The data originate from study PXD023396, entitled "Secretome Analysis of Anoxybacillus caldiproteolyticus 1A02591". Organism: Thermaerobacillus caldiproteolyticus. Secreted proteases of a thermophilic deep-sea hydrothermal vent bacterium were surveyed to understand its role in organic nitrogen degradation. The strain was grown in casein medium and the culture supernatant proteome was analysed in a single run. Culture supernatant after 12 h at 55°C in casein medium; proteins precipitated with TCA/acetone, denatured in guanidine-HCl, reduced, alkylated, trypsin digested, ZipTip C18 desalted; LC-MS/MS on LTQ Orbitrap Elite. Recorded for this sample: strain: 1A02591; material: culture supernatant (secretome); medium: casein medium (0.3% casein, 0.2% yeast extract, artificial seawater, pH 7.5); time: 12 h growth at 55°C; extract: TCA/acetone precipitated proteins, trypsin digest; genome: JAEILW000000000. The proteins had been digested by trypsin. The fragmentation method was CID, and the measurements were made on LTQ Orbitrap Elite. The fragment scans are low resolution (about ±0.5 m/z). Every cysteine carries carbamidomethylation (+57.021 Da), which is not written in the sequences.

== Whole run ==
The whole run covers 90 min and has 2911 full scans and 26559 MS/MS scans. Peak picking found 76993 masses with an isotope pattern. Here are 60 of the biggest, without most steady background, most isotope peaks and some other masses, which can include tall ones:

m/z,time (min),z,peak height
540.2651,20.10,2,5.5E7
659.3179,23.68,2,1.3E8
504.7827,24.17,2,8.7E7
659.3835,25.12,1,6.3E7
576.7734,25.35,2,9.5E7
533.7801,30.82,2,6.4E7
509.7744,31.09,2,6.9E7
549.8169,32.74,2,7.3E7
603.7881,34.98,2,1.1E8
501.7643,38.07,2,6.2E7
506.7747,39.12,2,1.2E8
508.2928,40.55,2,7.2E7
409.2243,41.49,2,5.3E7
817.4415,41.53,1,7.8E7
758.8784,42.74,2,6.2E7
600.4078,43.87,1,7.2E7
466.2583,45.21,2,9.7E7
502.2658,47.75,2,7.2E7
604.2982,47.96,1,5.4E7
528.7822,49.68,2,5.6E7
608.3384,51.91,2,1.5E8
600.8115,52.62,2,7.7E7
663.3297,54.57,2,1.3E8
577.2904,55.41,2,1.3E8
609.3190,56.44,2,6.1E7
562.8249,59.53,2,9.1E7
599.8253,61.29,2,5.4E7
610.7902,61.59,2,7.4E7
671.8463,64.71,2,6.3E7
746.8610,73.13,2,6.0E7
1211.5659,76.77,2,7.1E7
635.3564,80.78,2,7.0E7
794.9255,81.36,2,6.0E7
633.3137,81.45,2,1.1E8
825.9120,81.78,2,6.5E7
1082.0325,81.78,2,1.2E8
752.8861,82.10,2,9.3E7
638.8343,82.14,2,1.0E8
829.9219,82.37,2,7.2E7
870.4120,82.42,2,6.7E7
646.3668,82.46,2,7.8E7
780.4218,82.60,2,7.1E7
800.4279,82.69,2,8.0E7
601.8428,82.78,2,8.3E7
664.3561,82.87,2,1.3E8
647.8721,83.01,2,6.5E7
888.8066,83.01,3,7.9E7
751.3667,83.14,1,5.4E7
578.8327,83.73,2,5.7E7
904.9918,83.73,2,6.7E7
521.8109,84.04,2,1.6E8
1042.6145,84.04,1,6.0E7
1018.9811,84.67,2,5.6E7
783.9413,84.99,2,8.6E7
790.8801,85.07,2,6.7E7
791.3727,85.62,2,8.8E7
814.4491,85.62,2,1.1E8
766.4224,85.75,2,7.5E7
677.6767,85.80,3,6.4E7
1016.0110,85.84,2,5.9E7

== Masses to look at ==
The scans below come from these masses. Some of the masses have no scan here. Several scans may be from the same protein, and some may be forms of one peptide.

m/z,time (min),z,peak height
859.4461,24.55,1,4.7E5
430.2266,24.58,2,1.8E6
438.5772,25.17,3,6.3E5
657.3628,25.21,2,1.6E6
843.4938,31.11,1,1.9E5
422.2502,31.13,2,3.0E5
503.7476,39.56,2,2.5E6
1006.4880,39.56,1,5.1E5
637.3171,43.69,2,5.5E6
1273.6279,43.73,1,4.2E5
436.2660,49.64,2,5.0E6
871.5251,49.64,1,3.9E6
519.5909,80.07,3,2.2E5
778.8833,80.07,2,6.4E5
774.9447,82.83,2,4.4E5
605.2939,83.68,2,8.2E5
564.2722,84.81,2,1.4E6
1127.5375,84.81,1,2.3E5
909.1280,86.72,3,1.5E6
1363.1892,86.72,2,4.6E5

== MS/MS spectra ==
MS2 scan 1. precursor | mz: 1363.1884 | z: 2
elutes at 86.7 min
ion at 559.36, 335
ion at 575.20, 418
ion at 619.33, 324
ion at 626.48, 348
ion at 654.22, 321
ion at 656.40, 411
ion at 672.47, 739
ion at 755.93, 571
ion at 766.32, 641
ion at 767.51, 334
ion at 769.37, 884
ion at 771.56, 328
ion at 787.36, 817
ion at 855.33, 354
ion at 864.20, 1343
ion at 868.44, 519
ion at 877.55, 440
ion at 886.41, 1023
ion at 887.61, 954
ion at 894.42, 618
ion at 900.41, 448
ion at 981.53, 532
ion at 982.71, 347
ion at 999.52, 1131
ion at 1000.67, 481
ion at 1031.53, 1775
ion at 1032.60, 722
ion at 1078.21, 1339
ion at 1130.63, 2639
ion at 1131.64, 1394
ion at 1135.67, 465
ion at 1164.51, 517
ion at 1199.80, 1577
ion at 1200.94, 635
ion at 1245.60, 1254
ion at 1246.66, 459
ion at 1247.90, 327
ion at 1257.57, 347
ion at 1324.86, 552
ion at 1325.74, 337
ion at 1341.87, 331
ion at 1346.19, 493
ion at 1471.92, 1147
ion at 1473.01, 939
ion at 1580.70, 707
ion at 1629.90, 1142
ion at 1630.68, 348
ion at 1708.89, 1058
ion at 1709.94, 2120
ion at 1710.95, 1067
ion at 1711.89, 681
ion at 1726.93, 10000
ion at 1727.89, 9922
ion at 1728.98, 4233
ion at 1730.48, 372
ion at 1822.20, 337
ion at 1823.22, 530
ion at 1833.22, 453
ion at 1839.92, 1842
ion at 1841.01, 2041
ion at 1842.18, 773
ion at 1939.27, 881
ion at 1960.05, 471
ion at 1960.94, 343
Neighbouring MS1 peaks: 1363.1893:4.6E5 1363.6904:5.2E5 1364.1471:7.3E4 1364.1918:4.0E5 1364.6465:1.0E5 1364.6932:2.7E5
Candidate: VIDAGDTDVLPGTLLDVHQFTDANAK
Estimated probability: 99%
Protein: DNA-directed RNA polymerase subunit beta' (rpoC, A0A7V9Z9X7, Thermaerobacillus caldiproteolyticus)
Assignments: 619.33 -> y6 | 654.22 -> b7-H2O | 672.47 -> b7 | 766.32 -> y7 | 767.51 -> y7 iso1 | 769.37 -> b8-H2O | 787.36 -> b8 | 864.20 -> y16 2+ | 868.44 -> b9-H2O | 877.55 -> y8-NH3 | 886.41 -> b9 | 894.42 -> y8 | 981.53 -> b10-H2O | 982.71 -> b10-H2O iso1 | 999.52 -> b10 | 1000.67 -> b10 iso1 | 1031.53 -> y9 | 1032.60 -> y9 iso1 | 1078.21 -> y20 2+ | 1130.63 -> y10 | 1131.64 -> y10 iso1 | 1199.80 -> y23 2+ | 1245.60 -> y11 | 1246.66 -> y11 iso1 | 1471.92 -> y13 | 1473.01 -> y13 iso1 | 1629.90 -> y15 | 1708.89 -> y16-H2O | 1709.94 -> y16-NH3 | 1710.95 -> y16-NH3 iso1 | 1726.93 -> y16 | 1727.89 -> y16 iso1 | 1839.92 -> y17 | 1841.01 -> y17 iso1 | 1960.05 -> b19 | 1960.94 -> b19 iso1

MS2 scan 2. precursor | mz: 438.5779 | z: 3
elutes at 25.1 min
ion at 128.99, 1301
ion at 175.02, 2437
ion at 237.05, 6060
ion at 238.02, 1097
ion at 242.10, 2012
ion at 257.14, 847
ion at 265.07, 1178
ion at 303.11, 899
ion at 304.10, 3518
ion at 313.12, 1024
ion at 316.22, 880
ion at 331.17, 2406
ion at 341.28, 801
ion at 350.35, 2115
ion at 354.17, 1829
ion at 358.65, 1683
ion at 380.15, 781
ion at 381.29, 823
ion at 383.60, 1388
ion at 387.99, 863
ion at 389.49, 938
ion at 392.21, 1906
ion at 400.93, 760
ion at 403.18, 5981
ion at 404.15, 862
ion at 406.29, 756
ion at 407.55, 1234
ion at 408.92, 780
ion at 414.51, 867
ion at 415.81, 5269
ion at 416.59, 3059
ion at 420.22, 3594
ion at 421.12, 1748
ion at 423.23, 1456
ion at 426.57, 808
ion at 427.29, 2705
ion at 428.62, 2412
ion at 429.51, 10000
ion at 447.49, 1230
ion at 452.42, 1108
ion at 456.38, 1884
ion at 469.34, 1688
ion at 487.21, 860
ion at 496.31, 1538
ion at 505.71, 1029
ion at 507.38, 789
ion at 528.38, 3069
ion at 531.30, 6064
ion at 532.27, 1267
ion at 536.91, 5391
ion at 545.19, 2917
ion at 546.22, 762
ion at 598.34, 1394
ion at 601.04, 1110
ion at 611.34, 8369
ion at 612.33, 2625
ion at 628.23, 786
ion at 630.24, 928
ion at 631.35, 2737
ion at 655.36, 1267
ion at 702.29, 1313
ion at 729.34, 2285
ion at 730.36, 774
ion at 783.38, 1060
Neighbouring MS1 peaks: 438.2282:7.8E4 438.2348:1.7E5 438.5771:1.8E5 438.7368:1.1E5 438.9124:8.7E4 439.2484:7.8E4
Candidate: LKVQEGQQVER
Estimated probability: 99%
Protein: DNA-directed RNA polymerase subunit beta' (rpoC, A0A7V9Z9X7, Thermaerobacillus caldiproteolyticus)
Assignments: 175.02 -> y1 | 242.10 -> b2 | 304.10 -> y2 | 341.28 -> b3 | 358.65 -> y6 2+ | 392.21 -> b7 2+ | 400.93 -> y10 3+ | 403.18 -> y3 | 404.15 -> y3 iso1 | 423.23 -> y7 2+ | 456.38 -> b8 2+ | 469.34 -> b4 | 487.21 -> y8 2+ | 505.71 -> b9 2+ | 531.30 -> y4 | 532.27 -> y4 iso1 | 536.91 -> y9 2+ | 598.34 -> b5 | 601.04 -> y10 2+ | 655.36 -> b6 | 783.38 -> b7

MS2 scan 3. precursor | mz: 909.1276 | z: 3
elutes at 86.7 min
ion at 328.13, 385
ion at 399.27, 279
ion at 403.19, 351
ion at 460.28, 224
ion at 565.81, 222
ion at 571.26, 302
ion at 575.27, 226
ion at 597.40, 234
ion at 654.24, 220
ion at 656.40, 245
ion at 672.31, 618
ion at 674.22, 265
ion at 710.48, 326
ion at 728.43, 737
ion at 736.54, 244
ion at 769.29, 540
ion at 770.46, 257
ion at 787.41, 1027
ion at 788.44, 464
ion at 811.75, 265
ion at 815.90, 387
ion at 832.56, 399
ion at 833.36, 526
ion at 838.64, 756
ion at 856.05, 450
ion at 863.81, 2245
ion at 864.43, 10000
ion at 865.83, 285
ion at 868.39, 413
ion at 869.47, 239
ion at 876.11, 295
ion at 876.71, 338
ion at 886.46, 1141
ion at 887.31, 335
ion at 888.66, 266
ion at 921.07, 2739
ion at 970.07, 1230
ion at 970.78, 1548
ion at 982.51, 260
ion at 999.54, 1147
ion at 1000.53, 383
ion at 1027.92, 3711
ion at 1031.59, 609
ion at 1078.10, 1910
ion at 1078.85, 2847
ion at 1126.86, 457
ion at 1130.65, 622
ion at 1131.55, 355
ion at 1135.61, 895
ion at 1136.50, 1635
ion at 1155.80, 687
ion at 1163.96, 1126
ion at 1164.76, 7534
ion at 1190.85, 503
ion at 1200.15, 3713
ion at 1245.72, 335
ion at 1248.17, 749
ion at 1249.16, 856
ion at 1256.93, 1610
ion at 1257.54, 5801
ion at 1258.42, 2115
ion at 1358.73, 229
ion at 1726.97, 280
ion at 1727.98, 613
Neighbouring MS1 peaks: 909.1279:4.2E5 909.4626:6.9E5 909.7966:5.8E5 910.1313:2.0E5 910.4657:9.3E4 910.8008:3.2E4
The same neutral mass as scan 1, in a different charge state and at about the same time. The peaks in common include scan 1's b8, b9, b10, y9, y10, y16, y16 2+ and y20 2+.
Candidate: VIDAGDTDVLPGTLLDVHQFTDANAK
Estimated probability: 99%
Protein: DNA-directed RNA polymerase subunit beta' (rpoC, A0A7V9Z9X7, Thermaerobacillus caldiproteolyticus)
Assignments: 328.13 -> b3 | 399.27 -> b4 | 403.19 -> y4 | 565.81 -> y10 2+ | 571.26 -> b6 | 672.31 -> b7 | 736.54 -> y13 2+ | 769.29 -> b8-H2O | 770.46 -> b8-H2O iso1 | 787.41 -> b8 | 788.44 -> b8 iso1 | 864.43 -> y16 2+ | 868.39 -> b9-H2O | 869.47 -> b9-H2O iso1 | 886.46 -> b9 | 887.31 -> b9 iso1 | 970.07 -> y18 2+ | 999.54 -> b10 | 1000.53 -> b10 iso1 | 1027.92 -> y19 2+ | 1031.59 -> y9 | 1078.10 -> y20 2+ | 1130.65 -> y10 | 1131.55 -> y10 iso1 | 1135.61 -> y21 2+ or b12-H2O | 1136.50 -> b12-NH3 | 1163.96 -> y22 2+ | 1248.17 -> y24-H2O 2+ | 1257.54 -> y24 2+ | 1358.73 -> y12 | 1726.97 -> y16

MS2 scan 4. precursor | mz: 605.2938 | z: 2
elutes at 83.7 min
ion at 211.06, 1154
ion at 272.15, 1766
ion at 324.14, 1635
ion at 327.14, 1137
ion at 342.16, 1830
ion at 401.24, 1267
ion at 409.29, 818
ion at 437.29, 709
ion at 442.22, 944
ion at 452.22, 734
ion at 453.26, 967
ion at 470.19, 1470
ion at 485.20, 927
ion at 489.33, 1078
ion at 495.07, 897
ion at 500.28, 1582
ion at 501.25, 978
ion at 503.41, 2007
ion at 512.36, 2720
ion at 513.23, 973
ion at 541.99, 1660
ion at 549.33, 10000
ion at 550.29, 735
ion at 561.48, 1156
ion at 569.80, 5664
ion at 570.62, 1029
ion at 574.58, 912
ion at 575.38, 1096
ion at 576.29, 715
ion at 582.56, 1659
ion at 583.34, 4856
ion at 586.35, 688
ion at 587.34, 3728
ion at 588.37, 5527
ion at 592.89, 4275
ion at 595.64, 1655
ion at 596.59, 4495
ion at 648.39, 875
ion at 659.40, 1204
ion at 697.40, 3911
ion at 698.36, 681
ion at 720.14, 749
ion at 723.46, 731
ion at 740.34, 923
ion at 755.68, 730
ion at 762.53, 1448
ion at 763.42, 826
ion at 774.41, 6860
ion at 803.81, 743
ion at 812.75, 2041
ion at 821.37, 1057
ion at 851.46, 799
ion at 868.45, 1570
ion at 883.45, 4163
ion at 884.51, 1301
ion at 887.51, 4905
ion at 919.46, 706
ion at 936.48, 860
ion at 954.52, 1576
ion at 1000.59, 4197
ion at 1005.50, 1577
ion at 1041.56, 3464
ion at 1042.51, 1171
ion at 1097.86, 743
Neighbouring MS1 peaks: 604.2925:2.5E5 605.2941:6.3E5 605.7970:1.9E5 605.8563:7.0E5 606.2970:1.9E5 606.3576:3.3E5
Candidate: APSAWNLQHW
Estimated probability: 99%
Protein: Nitroreductase (HNR31_000991, A0A7W0BX59, Thermaerobacillus caldiproteolyticus)
Assignments: 324.14 -> y2-H2O | 327.14 -> b4 | 342.16 -> y2 | 442.22 -> y6 2+ | 452.22 -> y3-H2O | 453.26 -> y3-NH3 | 470.19 -> y3 | 503.41 -> b9 2+ | 569.80 -> y9 2+ | 583.34 -> y4 | 596.59 -> p-H2O 2+ | 697.40 -> y5 | 698.36 -> y5 iso1 | 723.46 -> b7-NH3 | 740.34 -> b7 | 851.46 -> b8-NH3 | 868.45 -> b8 | 883.45 -> y6 | 884.51 -> y6 iso1 | 936.48 -> y7-H2O | 954.52 -> y7 | 1005.50 -> b9 | 1041.56 -> y8 | 1042.51 -> y8 iso1

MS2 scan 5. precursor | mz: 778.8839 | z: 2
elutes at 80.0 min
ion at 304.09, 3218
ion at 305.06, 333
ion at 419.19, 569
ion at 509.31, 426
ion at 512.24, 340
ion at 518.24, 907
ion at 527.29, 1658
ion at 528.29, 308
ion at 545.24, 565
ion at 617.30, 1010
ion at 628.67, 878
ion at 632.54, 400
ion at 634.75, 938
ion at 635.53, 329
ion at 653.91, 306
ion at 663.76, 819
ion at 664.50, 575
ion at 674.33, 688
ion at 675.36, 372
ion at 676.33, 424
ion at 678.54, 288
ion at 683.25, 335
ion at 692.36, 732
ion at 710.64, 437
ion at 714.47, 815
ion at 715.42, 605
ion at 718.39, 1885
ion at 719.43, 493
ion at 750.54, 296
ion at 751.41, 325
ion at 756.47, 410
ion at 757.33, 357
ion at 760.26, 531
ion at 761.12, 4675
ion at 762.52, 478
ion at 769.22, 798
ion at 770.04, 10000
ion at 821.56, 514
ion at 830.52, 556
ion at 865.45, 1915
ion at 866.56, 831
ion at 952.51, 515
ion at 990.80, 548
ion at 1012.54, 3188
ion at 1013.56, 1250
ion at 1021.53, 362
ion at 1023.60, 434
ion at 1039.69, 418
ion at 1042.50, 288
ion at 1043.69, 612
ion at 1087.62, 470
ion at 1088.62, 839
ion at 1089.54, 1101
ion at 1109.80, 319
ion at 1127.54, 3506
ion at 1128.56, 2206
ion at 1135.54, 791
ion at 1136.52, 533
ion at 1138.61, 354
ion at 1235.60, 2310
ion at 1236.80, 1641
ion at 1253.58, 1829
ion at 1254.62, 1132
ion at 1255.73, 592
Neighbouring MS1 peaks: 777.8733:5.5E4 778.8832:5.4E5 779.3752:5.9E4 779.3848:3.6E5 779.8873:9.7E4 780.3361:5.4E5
Candidate: ETAKDFFTVVDER
Estimated probability: 99%
Protein: Nitroreductase (HNR31_000991, A0A7W0BX59, Thermaerobacillus caldiproteolyticus)
Assignments: 304.09 -> y2 | 419.19 -> y3 | 518.24 -> y4 | 527.29 -> b5-H2O | 545.24 -> b5 | 617.30 -> y5 | 628.67 -> y10 2+ | 663.76 -> y11 2+ | 674.33 -> b6-H2O | 692.36 -> b6 | 714.47 -> y12 2+ | 718.39 -> y6 | 719.43 -> y6 iso1 | 770.04 -> p-H2O 2+ | 865.45 -> y7 | 866.56 -> y7 iso1 | 1012.54 -> y8 | 1013.56 -> y8 iso1 | 1021.53 -> b9-H2O | 1127.54 -> y9 | 1128.56 -> y9 iso1 | 1138.61 -> b10 | 1235.60 -> b11-H2O | 1253.58 -> b11 | 1254.62 -> b11 iso1

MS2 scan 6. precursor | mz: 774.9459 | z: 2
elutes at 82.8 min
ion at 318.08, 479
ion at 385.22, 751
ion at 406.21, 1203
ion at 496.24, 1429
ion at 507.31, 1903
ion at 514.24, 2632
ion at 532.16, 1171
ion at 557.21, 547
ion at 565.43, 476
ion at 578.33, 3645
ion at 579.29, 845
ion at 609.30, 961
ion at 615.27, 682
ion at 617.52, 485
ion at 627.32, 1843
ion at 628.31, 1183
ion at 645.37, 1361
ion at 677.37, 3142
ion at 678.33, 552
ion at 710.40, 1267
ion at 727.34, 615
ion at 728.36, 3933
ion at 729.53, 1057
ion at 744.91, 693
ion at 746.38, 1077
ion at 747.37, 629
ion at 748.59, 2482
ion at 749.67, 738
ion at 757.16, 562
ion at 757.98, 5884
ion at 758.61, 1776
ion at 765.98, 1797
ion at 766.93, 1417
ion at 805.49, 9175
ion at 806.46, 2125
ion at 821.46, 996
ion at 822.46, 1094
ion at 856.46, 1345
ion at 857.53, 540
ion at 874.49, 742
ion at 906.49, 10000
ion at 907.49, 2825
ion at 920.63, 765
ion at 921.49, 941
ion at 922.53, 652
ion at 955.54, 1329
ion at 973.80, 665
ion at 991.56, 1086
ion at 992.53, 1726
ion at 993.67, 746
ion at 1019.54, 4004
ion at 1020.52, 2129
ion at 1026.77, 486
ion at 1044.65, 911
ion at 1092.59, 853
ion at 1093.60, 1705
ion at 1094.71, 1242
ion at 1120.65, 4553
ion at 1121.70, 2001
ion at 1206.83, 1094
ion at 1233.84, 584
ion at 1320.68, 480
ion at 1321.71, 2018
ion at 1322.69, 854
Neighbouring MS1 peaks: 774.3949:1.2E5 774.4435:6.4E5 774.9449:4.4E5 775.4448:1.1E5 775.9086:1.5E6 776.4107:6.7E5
Candidate: VKDITAVQEYLLR picked at isotope +1
Estimated probability: 55%
Alternative assignments: other (45%)
Protein: DNA-directed RNA polymerase subunit beta' (rpoC, A0A7V9Z9X7, Thermaerobacillus caldiproteolyticus), if the peptide is right
Assignments: 496.24 -> y8 2+ | 557.21 -> b5 | 710.40 -> b7-NH3 | 727.34 -> b7 | 821.46 -> y6 | 920.63 -> y7 | 991.56 -> y8 | 1092.59 -> y9 | 1320.68 -> y11

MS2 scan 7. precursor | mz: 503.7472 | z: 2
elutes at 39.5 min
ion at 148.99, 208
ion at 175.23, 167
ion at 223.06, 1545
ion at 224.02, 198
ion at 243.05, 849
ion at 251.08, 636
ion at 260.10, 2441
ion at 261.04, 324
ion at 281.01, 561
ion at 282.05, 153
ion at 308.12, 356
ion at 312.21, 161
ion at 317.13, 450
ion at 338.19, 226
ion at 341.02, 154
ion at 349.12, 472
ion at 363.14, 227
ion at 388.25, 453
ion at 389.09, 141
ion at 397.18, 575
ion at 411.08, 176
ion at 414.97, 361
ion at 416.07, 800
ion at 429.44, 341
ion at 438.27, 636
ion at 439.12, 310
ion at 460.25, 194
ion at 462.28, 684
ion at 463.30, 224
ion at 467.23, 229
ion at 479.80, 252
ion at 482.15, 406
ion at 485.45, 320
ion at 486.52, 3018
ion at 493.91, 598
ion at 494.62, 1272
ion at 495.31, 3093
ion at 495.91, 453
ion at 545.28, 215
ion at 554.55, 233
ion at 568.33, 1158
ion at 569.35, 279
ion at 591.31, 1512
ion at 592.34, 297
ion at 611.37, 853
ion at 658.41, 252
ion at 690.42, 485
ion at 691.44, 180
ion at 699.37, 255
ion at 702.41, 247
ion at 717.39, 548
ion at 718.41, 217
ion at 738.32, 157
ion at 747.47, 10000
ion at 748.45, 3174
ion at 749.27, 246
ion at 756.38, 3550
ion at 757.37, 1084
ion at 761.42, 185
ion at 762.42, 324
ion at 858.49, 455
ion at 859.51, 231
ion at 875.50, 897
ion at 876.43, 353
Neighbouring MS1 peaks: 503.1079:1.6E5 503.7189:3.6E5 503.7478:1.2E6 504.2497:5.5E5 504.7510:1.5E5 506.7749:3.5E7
Candidate: MQGVEISDK
Estimated probability: 99%
Protein: DNA-directed RNA polymerase subunit beta' (rpoC, A0A7V9Z9X7, Thermaerobacillus caldiproteolyticus)
Assignments: 243.05 -> b2-NH3 | 260.10 -> b2 | 317.13 -> b3 | 349.12 -> y3 | 388.25 -> a4 | 416.07 -> b4 | 438.27 -> y8 2+ | 462.28 -> y4 | 463.30 -> y4 iso1 | 494.62 -> p-H2O 2+ | 545.28 -> b5 | 591.31 -> y5 | 592.34 -> y5 iso1 | 658.41 -> b6 | 690.42 -> y6 | 691.44 -> y6 iso1 | 717.39 -> a7 | 747.47 -> y7 | 748.45 -> y7 iso1 | 858.49 -> y8-NH3 | 859.51 -> y8-NH3 iso1 | 875.50 -> y8 | 876.43 -> y8 iso1

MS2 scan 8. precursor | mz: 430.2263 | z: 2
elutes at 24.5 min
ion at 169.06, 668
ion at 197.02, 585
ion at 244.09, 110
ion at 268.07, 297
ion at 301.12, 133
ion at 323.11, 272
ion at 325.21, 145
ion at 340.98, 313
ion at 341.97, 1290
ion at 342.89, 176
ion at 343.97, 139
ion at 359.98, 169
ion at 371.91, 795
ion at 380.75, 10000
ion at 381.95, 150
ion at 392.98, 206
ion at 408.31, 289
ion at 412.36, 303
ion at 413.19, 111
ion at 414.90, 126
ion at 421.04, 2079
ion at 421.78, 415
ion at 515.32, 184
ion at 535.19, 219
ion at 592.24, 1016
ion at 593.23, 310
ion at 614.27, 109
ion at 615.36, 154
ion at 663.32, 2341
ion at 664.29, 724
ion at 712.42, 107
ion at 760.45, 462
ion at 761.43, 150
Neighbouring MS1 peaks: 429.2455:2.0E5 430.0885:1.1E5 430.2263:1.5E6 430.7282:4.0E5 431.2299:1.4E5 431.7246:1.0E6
Candidate: VPAGTGMAR
Estimated probability: 99%
Protein: DNA-directed RNA polymerase subunit beta' (rpoC, A0A7V9Z9X7, Thermaerobacillus caldiproteolyticus)
Assignments: 169.06 -> a2 | 197.02 -> b2 | 268.07 -> b3 | 323.11 -> y7-H2O 2+ | 380.75 -> y8 2+ | 408.31 -> b5-H2O | 421.04 -> p-H2O 2+ | 535.19 -> y5 | 592.24 -> y6 | 593.23 -> y6 iso1 | 614.27 -> b7 | 663.32 -> y7 | 664.29 -> y7 iso1 | 760.45 -> y8 | 761.43 -> y8 iso1

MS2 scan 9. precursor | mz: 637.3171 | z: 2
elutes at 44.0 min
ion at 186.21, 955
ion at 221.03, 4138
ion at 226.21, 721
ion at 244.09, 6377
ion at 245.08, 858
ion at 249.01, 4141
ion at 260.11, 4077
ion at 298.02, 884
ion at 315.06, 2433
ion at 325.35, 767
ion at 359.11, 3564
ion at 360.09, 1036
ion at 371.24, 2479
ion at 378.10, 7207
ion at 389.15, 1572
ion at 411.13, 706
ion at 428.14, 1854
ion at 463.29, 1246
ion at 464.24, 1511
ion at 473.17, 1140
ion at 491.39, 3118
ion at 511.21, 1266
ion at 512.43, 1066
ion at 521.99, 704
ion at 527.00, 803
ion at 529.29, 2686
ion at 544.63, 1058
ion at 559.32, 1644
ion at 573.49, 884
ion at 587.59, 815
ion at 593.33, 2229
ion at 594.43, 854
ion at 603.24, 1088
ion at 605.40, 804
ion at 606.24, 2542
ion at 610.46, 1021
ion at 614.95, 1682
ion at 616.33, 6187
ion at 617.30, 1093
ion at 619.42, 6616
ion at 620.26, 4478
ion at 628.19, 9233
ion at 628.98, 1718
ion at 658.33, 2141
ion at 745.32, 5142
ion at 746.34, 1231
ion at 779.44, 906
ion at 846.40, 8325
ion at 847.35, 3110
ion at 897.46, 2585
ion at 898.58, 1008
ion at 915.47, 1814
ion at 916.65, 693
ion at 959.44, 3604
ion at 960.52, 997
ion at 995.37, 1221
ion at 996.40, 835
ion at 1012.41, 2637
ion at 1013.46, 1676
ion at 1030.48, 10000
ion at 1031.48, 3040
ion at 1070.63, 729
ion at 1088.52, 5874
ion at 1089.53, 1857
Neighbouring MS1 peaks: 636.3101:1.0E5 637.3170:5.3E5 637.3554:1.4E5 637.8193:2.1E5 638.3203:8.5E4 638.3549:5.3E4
Candidate: GQELTEGSIDPK
Estimated probability: 99%
Protein: DNA-directed RNA polymerase subunit beta' (rpoC, A0A7V9Z9X7, Thermaerobacillus caldiproteolyticus)
Assignments: 226.21 -> y2-H2O | 244.09 -> y2 | 298.02 -> b3-NH3 | 315.06 -> b3 | 359.11 -> y3 | 360.09 -> y3 iso1 | 411.13 -> b4-NH3 | 428.14 -> b4 | 511.21 -> b5-H2O | 529.29 -> b5 | 559.32 -> y5 | 616.33 -> y6 | 617.30 -> y6 iso1 | 628.19 -> p-H2O 2+ | 658.33 -> b6 | 745.32 -> y7 | 746.34 -> y7 iso1 | 846.40 -> y8 | 847.35 -> y8 iso1 | 897.46 -> b9-H2O | 898.58 -> b9-H2O iso1 | 915.47 -> b9 | 916.65 -> b9 iso1 | 959.44 -> y9 | 960.52 -> y9 iso1 | 1012.41 -> b10-H2O | 1013.46 -> b10-H2O iso1 | 1030.48 -> b10 | 1031.48 -> b10 iso1 | 1070.63 -> y10-H2O | 1088.52 -> y10 | 1089.53 -> y10 iso1

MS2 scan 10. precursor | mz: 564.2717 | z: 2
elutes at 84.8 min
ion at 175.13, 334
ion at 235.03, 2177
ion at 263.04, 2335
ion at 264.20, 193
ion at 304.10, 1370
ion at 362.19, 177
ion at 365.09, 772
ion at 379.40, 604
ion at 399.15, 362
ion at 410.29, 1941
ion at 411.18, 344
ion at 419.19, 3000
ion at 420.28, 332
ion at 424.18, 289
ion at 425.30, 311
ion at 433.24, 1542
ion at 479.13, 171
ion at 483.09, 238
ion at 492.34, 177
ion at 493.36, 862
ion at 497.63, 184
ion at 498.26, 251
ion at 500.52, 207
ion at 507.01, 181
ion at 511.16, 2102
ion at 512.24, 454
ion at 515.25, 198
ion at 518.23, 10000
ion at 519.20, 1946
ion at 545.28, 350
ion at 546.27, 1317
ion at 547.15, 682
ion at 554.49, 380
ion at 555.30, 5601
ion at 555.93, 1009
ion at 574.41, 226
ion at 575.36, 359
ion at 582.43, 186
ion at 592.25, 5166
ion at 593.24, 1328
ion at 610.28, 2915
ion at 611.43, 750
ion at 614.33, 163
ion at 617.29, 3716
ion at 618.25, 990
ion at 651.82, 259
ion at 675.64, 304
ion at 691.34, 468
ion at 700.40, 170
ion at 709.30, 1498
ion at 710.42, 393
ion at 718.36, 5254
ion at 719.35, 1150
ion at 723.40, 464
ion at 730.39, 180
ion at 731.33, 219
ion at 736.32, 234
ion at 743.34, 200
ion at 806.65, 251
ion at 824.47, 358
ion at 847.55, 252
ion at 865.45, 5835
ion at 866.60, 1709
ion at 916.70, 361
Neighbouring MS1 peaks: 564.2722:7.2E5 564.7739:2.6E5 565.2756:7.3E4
Compared with scan 5, the neutral mass is about 429.22 Da lighter. Shared peaks include that scan's y2, y3, y4, y5, y6 and y7. Shifted by that mass: that scan's b6 to 263.04 (b2 here), b10 to 709.30 (b6 here), b11 to 824.47 (b7 here).
Candidate: DFFTVVDER
Estimated probability: 99%
Protein: Nitroreductase (HNR31_000991, A0A7W0BX59, Thermaerobacillus caldiproteolyticus)
Assignments: 175.13 -> y1 | 235.03 -> a2 | 263.04 -> b2 | 304.10 -> y2 | 410.29 -> b3 | 411.18 -> b3 iso1 | 419.19 -> y3 | 420.28 -> y3 iso1 | 433.24 -> y7 2+ | 511.16 -> b4 | 512.24 -> b4 iso1 | 518.23 -> y4 | 519.20 -> y4 iso1 | 555.30 -> p-H2O 2+ | 592.25 -> b5-H2O | 593.24 -> b5-H2O iso1 | 610.28 -> b5 | 611.43 -> b5 iso1 | 617.29 -> y5 | 618.25 -> y5 iso1 | 691.34 -> b6-H2O | 709.30 -> b6 | 710.42 -> b6 iso1 | 718.36 -> y6 | 719.35 -> y6 iso1 | 824.47 -> b7 | 865.45 -> y7 | 866.60 -> y7 iso1

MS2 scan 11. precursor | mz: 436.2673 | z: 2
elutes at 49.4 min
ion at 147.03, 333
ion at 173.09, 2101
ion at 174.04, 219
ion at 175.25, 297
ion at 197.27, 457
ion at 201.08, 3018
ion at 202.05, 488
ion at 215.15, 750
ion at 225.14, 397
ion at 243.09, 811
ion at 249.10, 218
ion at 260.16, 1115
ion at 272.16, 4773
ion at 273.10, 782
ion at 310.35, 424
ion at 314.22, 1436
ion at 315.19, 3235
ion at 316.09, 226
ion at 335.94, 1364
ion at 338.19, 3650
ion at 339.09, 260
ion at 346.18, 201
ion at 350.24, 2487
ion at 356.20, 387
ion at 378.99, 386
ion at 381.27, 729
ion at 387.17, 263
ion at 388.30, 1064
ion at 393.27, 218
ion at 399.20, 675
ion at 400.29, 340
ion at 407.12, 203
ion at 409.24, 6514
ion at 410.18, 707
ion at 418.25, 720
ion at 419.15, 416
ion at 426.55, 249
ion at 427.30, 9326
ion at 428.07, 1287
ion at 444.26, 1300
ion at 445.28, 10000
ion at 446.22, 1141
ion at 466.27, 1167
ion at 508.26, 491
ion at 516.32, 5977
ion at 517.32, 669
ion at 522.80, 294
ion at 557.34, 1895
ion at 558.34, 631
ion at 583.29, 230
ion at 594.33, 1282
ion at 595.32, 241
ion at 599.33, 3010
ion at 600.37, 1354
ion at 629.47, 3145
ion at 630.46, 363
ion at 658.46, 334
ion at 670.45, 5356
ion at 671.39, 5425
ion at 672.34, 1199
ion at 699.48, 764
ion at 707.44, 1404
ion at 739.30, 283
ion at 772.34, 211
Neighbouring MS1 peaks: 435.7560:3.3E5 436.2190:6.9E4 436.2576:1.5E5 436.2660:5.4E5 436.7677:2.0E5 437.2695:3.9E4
Candidate: EILAGQIK
Estimated probability: 95%
Protein: Nitroreductase (HNR31_000991, A0A7W0BX59, Thermaerobacillus caldiproteolyticus)
Assignments: 147.03 -> y1 | 215.15 -> a2 | 225.14 -> b2-H2O | 243.09 -> b2 | 260.16 -> y2 | 315.19 -> y6 2+ | 338.19 -> b3-H2O | 356.20 -> b3 | 388.30 -> y3 | 409.24 -> b4-H2O | 410.18 -> b4-H2O iso1 | 445.28 -> y4 | 446.22 -> y4 iso1 | 466.27 -> b5-H2O | 516.32 -> y5 | 517.32 -> y5 iso1 | 594.33 -> b6-H2O | 629.47 -> y6 | 630.46 -> y6 iso1 | 707.44 -> b7-H2O

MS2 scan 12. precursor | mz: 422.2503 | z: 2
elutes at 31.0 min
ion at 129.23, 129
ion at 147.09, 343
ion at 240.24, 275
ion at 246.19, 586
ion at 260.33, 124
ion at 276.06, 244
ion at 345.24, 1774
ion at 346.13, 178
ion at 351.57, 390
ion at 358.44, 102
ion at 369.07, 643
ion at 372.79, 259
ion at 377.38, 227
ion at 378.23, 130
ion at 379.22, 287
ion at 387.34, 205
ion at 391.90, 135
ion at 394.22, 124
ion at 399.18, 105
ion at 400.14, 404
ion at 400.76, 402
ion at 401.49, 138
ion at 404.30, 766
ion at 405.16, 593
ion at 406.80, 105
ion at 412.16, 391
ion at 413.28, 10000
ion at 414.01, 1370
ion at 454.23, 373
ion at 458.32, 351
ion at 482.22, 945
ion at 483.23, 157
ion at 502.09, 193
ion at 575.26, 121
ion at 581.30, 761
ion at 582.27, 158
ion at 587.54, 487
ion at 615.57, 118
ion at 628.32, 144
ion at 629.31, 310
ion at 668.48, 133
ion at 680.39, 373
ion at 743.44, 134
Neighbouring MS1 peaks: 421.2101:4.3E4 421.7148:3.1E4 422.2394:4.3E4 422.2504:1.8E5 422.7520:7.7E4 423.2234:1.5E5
Candidate: QQEIVVK
Estimated probability: 98%
Protein: DNA-directed RNA polymerase subunit beta' (rpoC, A0A7V9Z9X7, Thermaerobacillus caldiproteolyticus)
Assignments: 147.09 -> y1 | 246.19 -> y2 | 345.24 -> y3 | 369.07 -> b3-NH3 | 413.28 -> p-H2O 2+ | 414.01 -> p-NH3 2+ | 458.32 -> y4 | 482.22 -> b4-NH3 | 483.23 -> b4-NH3 iso1 | 581.30 -> b5-NH3 | 582.27 -> b5-NH3 iso1 | 680.39 -> b6-NH3

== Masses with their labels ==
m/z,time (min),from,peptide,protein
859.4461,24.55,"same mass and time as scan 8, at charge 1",VPAGTGMAR,rpoC
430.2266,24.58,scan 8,VPAGTGMAR,rpoC
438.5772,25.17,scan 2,LKVQEGQQVER,rpoC
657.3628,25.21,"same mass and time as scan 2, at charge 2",LKVQEGQQVER,rpoC
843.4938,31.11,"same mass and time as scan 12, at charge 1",QQEIVVK,rpoC
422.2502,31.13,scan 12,QQEIVVK,rpoC
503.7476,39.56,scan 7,MQGVEISDK,rpoC
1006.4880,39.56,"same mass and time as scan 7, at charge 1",MQGVEISDK,rpoC
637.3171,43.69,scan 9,GQELTEGSIDPK,rpoC
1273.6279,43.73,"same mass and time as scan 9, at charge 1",GQELTEGSIDPK,rpoC
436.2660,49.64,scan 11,EILAGQIK,Nitroreductase (A0A7W0BX59)
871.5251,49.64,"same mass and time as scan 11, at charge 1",EILAGQIK,Nitroreductase (A0A7W0BX59)
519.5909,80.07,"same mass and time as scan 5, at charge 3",ETAKDFFTVVDER,Nitroreductase (A0A7W0BX59)
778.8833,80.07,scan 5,ETAKDFFTVVDER,Nitroreductase (A0A7W0BX59)
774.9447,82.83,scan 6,VKDITAVQEYLLR picked at isotope +1 (uncertain),"rpoC, if the peptide is right"
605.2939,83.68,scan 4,APSAWNLQHW,Nitroreductase (A0A7W0BX59)
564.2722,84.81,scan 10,DFFTVVDER,Nitroreductase (A0A7W0BX59)
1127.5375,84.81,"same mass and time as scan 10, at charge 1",DFFTVVDER,Nitroreductase (A0A7W0BX59)
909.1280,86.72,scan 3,VIDAGDTDVLPGTLLDVHQFTDANAK,rpoC
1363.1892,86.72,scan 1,VIDAGDTDVLPGTLLDVHQFTDANAK,rpoC

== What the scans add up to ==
- Scans 1, 2, 3, 7, 8, 9 and 12: 6 peptides of DNA-directed RNA polymerase subunit beta' (rpoC, A0A7V9Z9X7, Thermaerobacillus caldiproteolyticus). These scans cover residues 988-994, 1010-1032, 1057-1065, 1080-1105 and 1171-1179 of its 1200 residues. Scan 6 may belong here too.
- Scans 4, 5, 10 and 11: 4 peptides of Nitroreductase (HNR31_000991, A0A7W0BX59, Thermaerobacillus caldiproteolyticus). These scans cover residues 6-18, 45-54 and 116-123 of its 211 residues.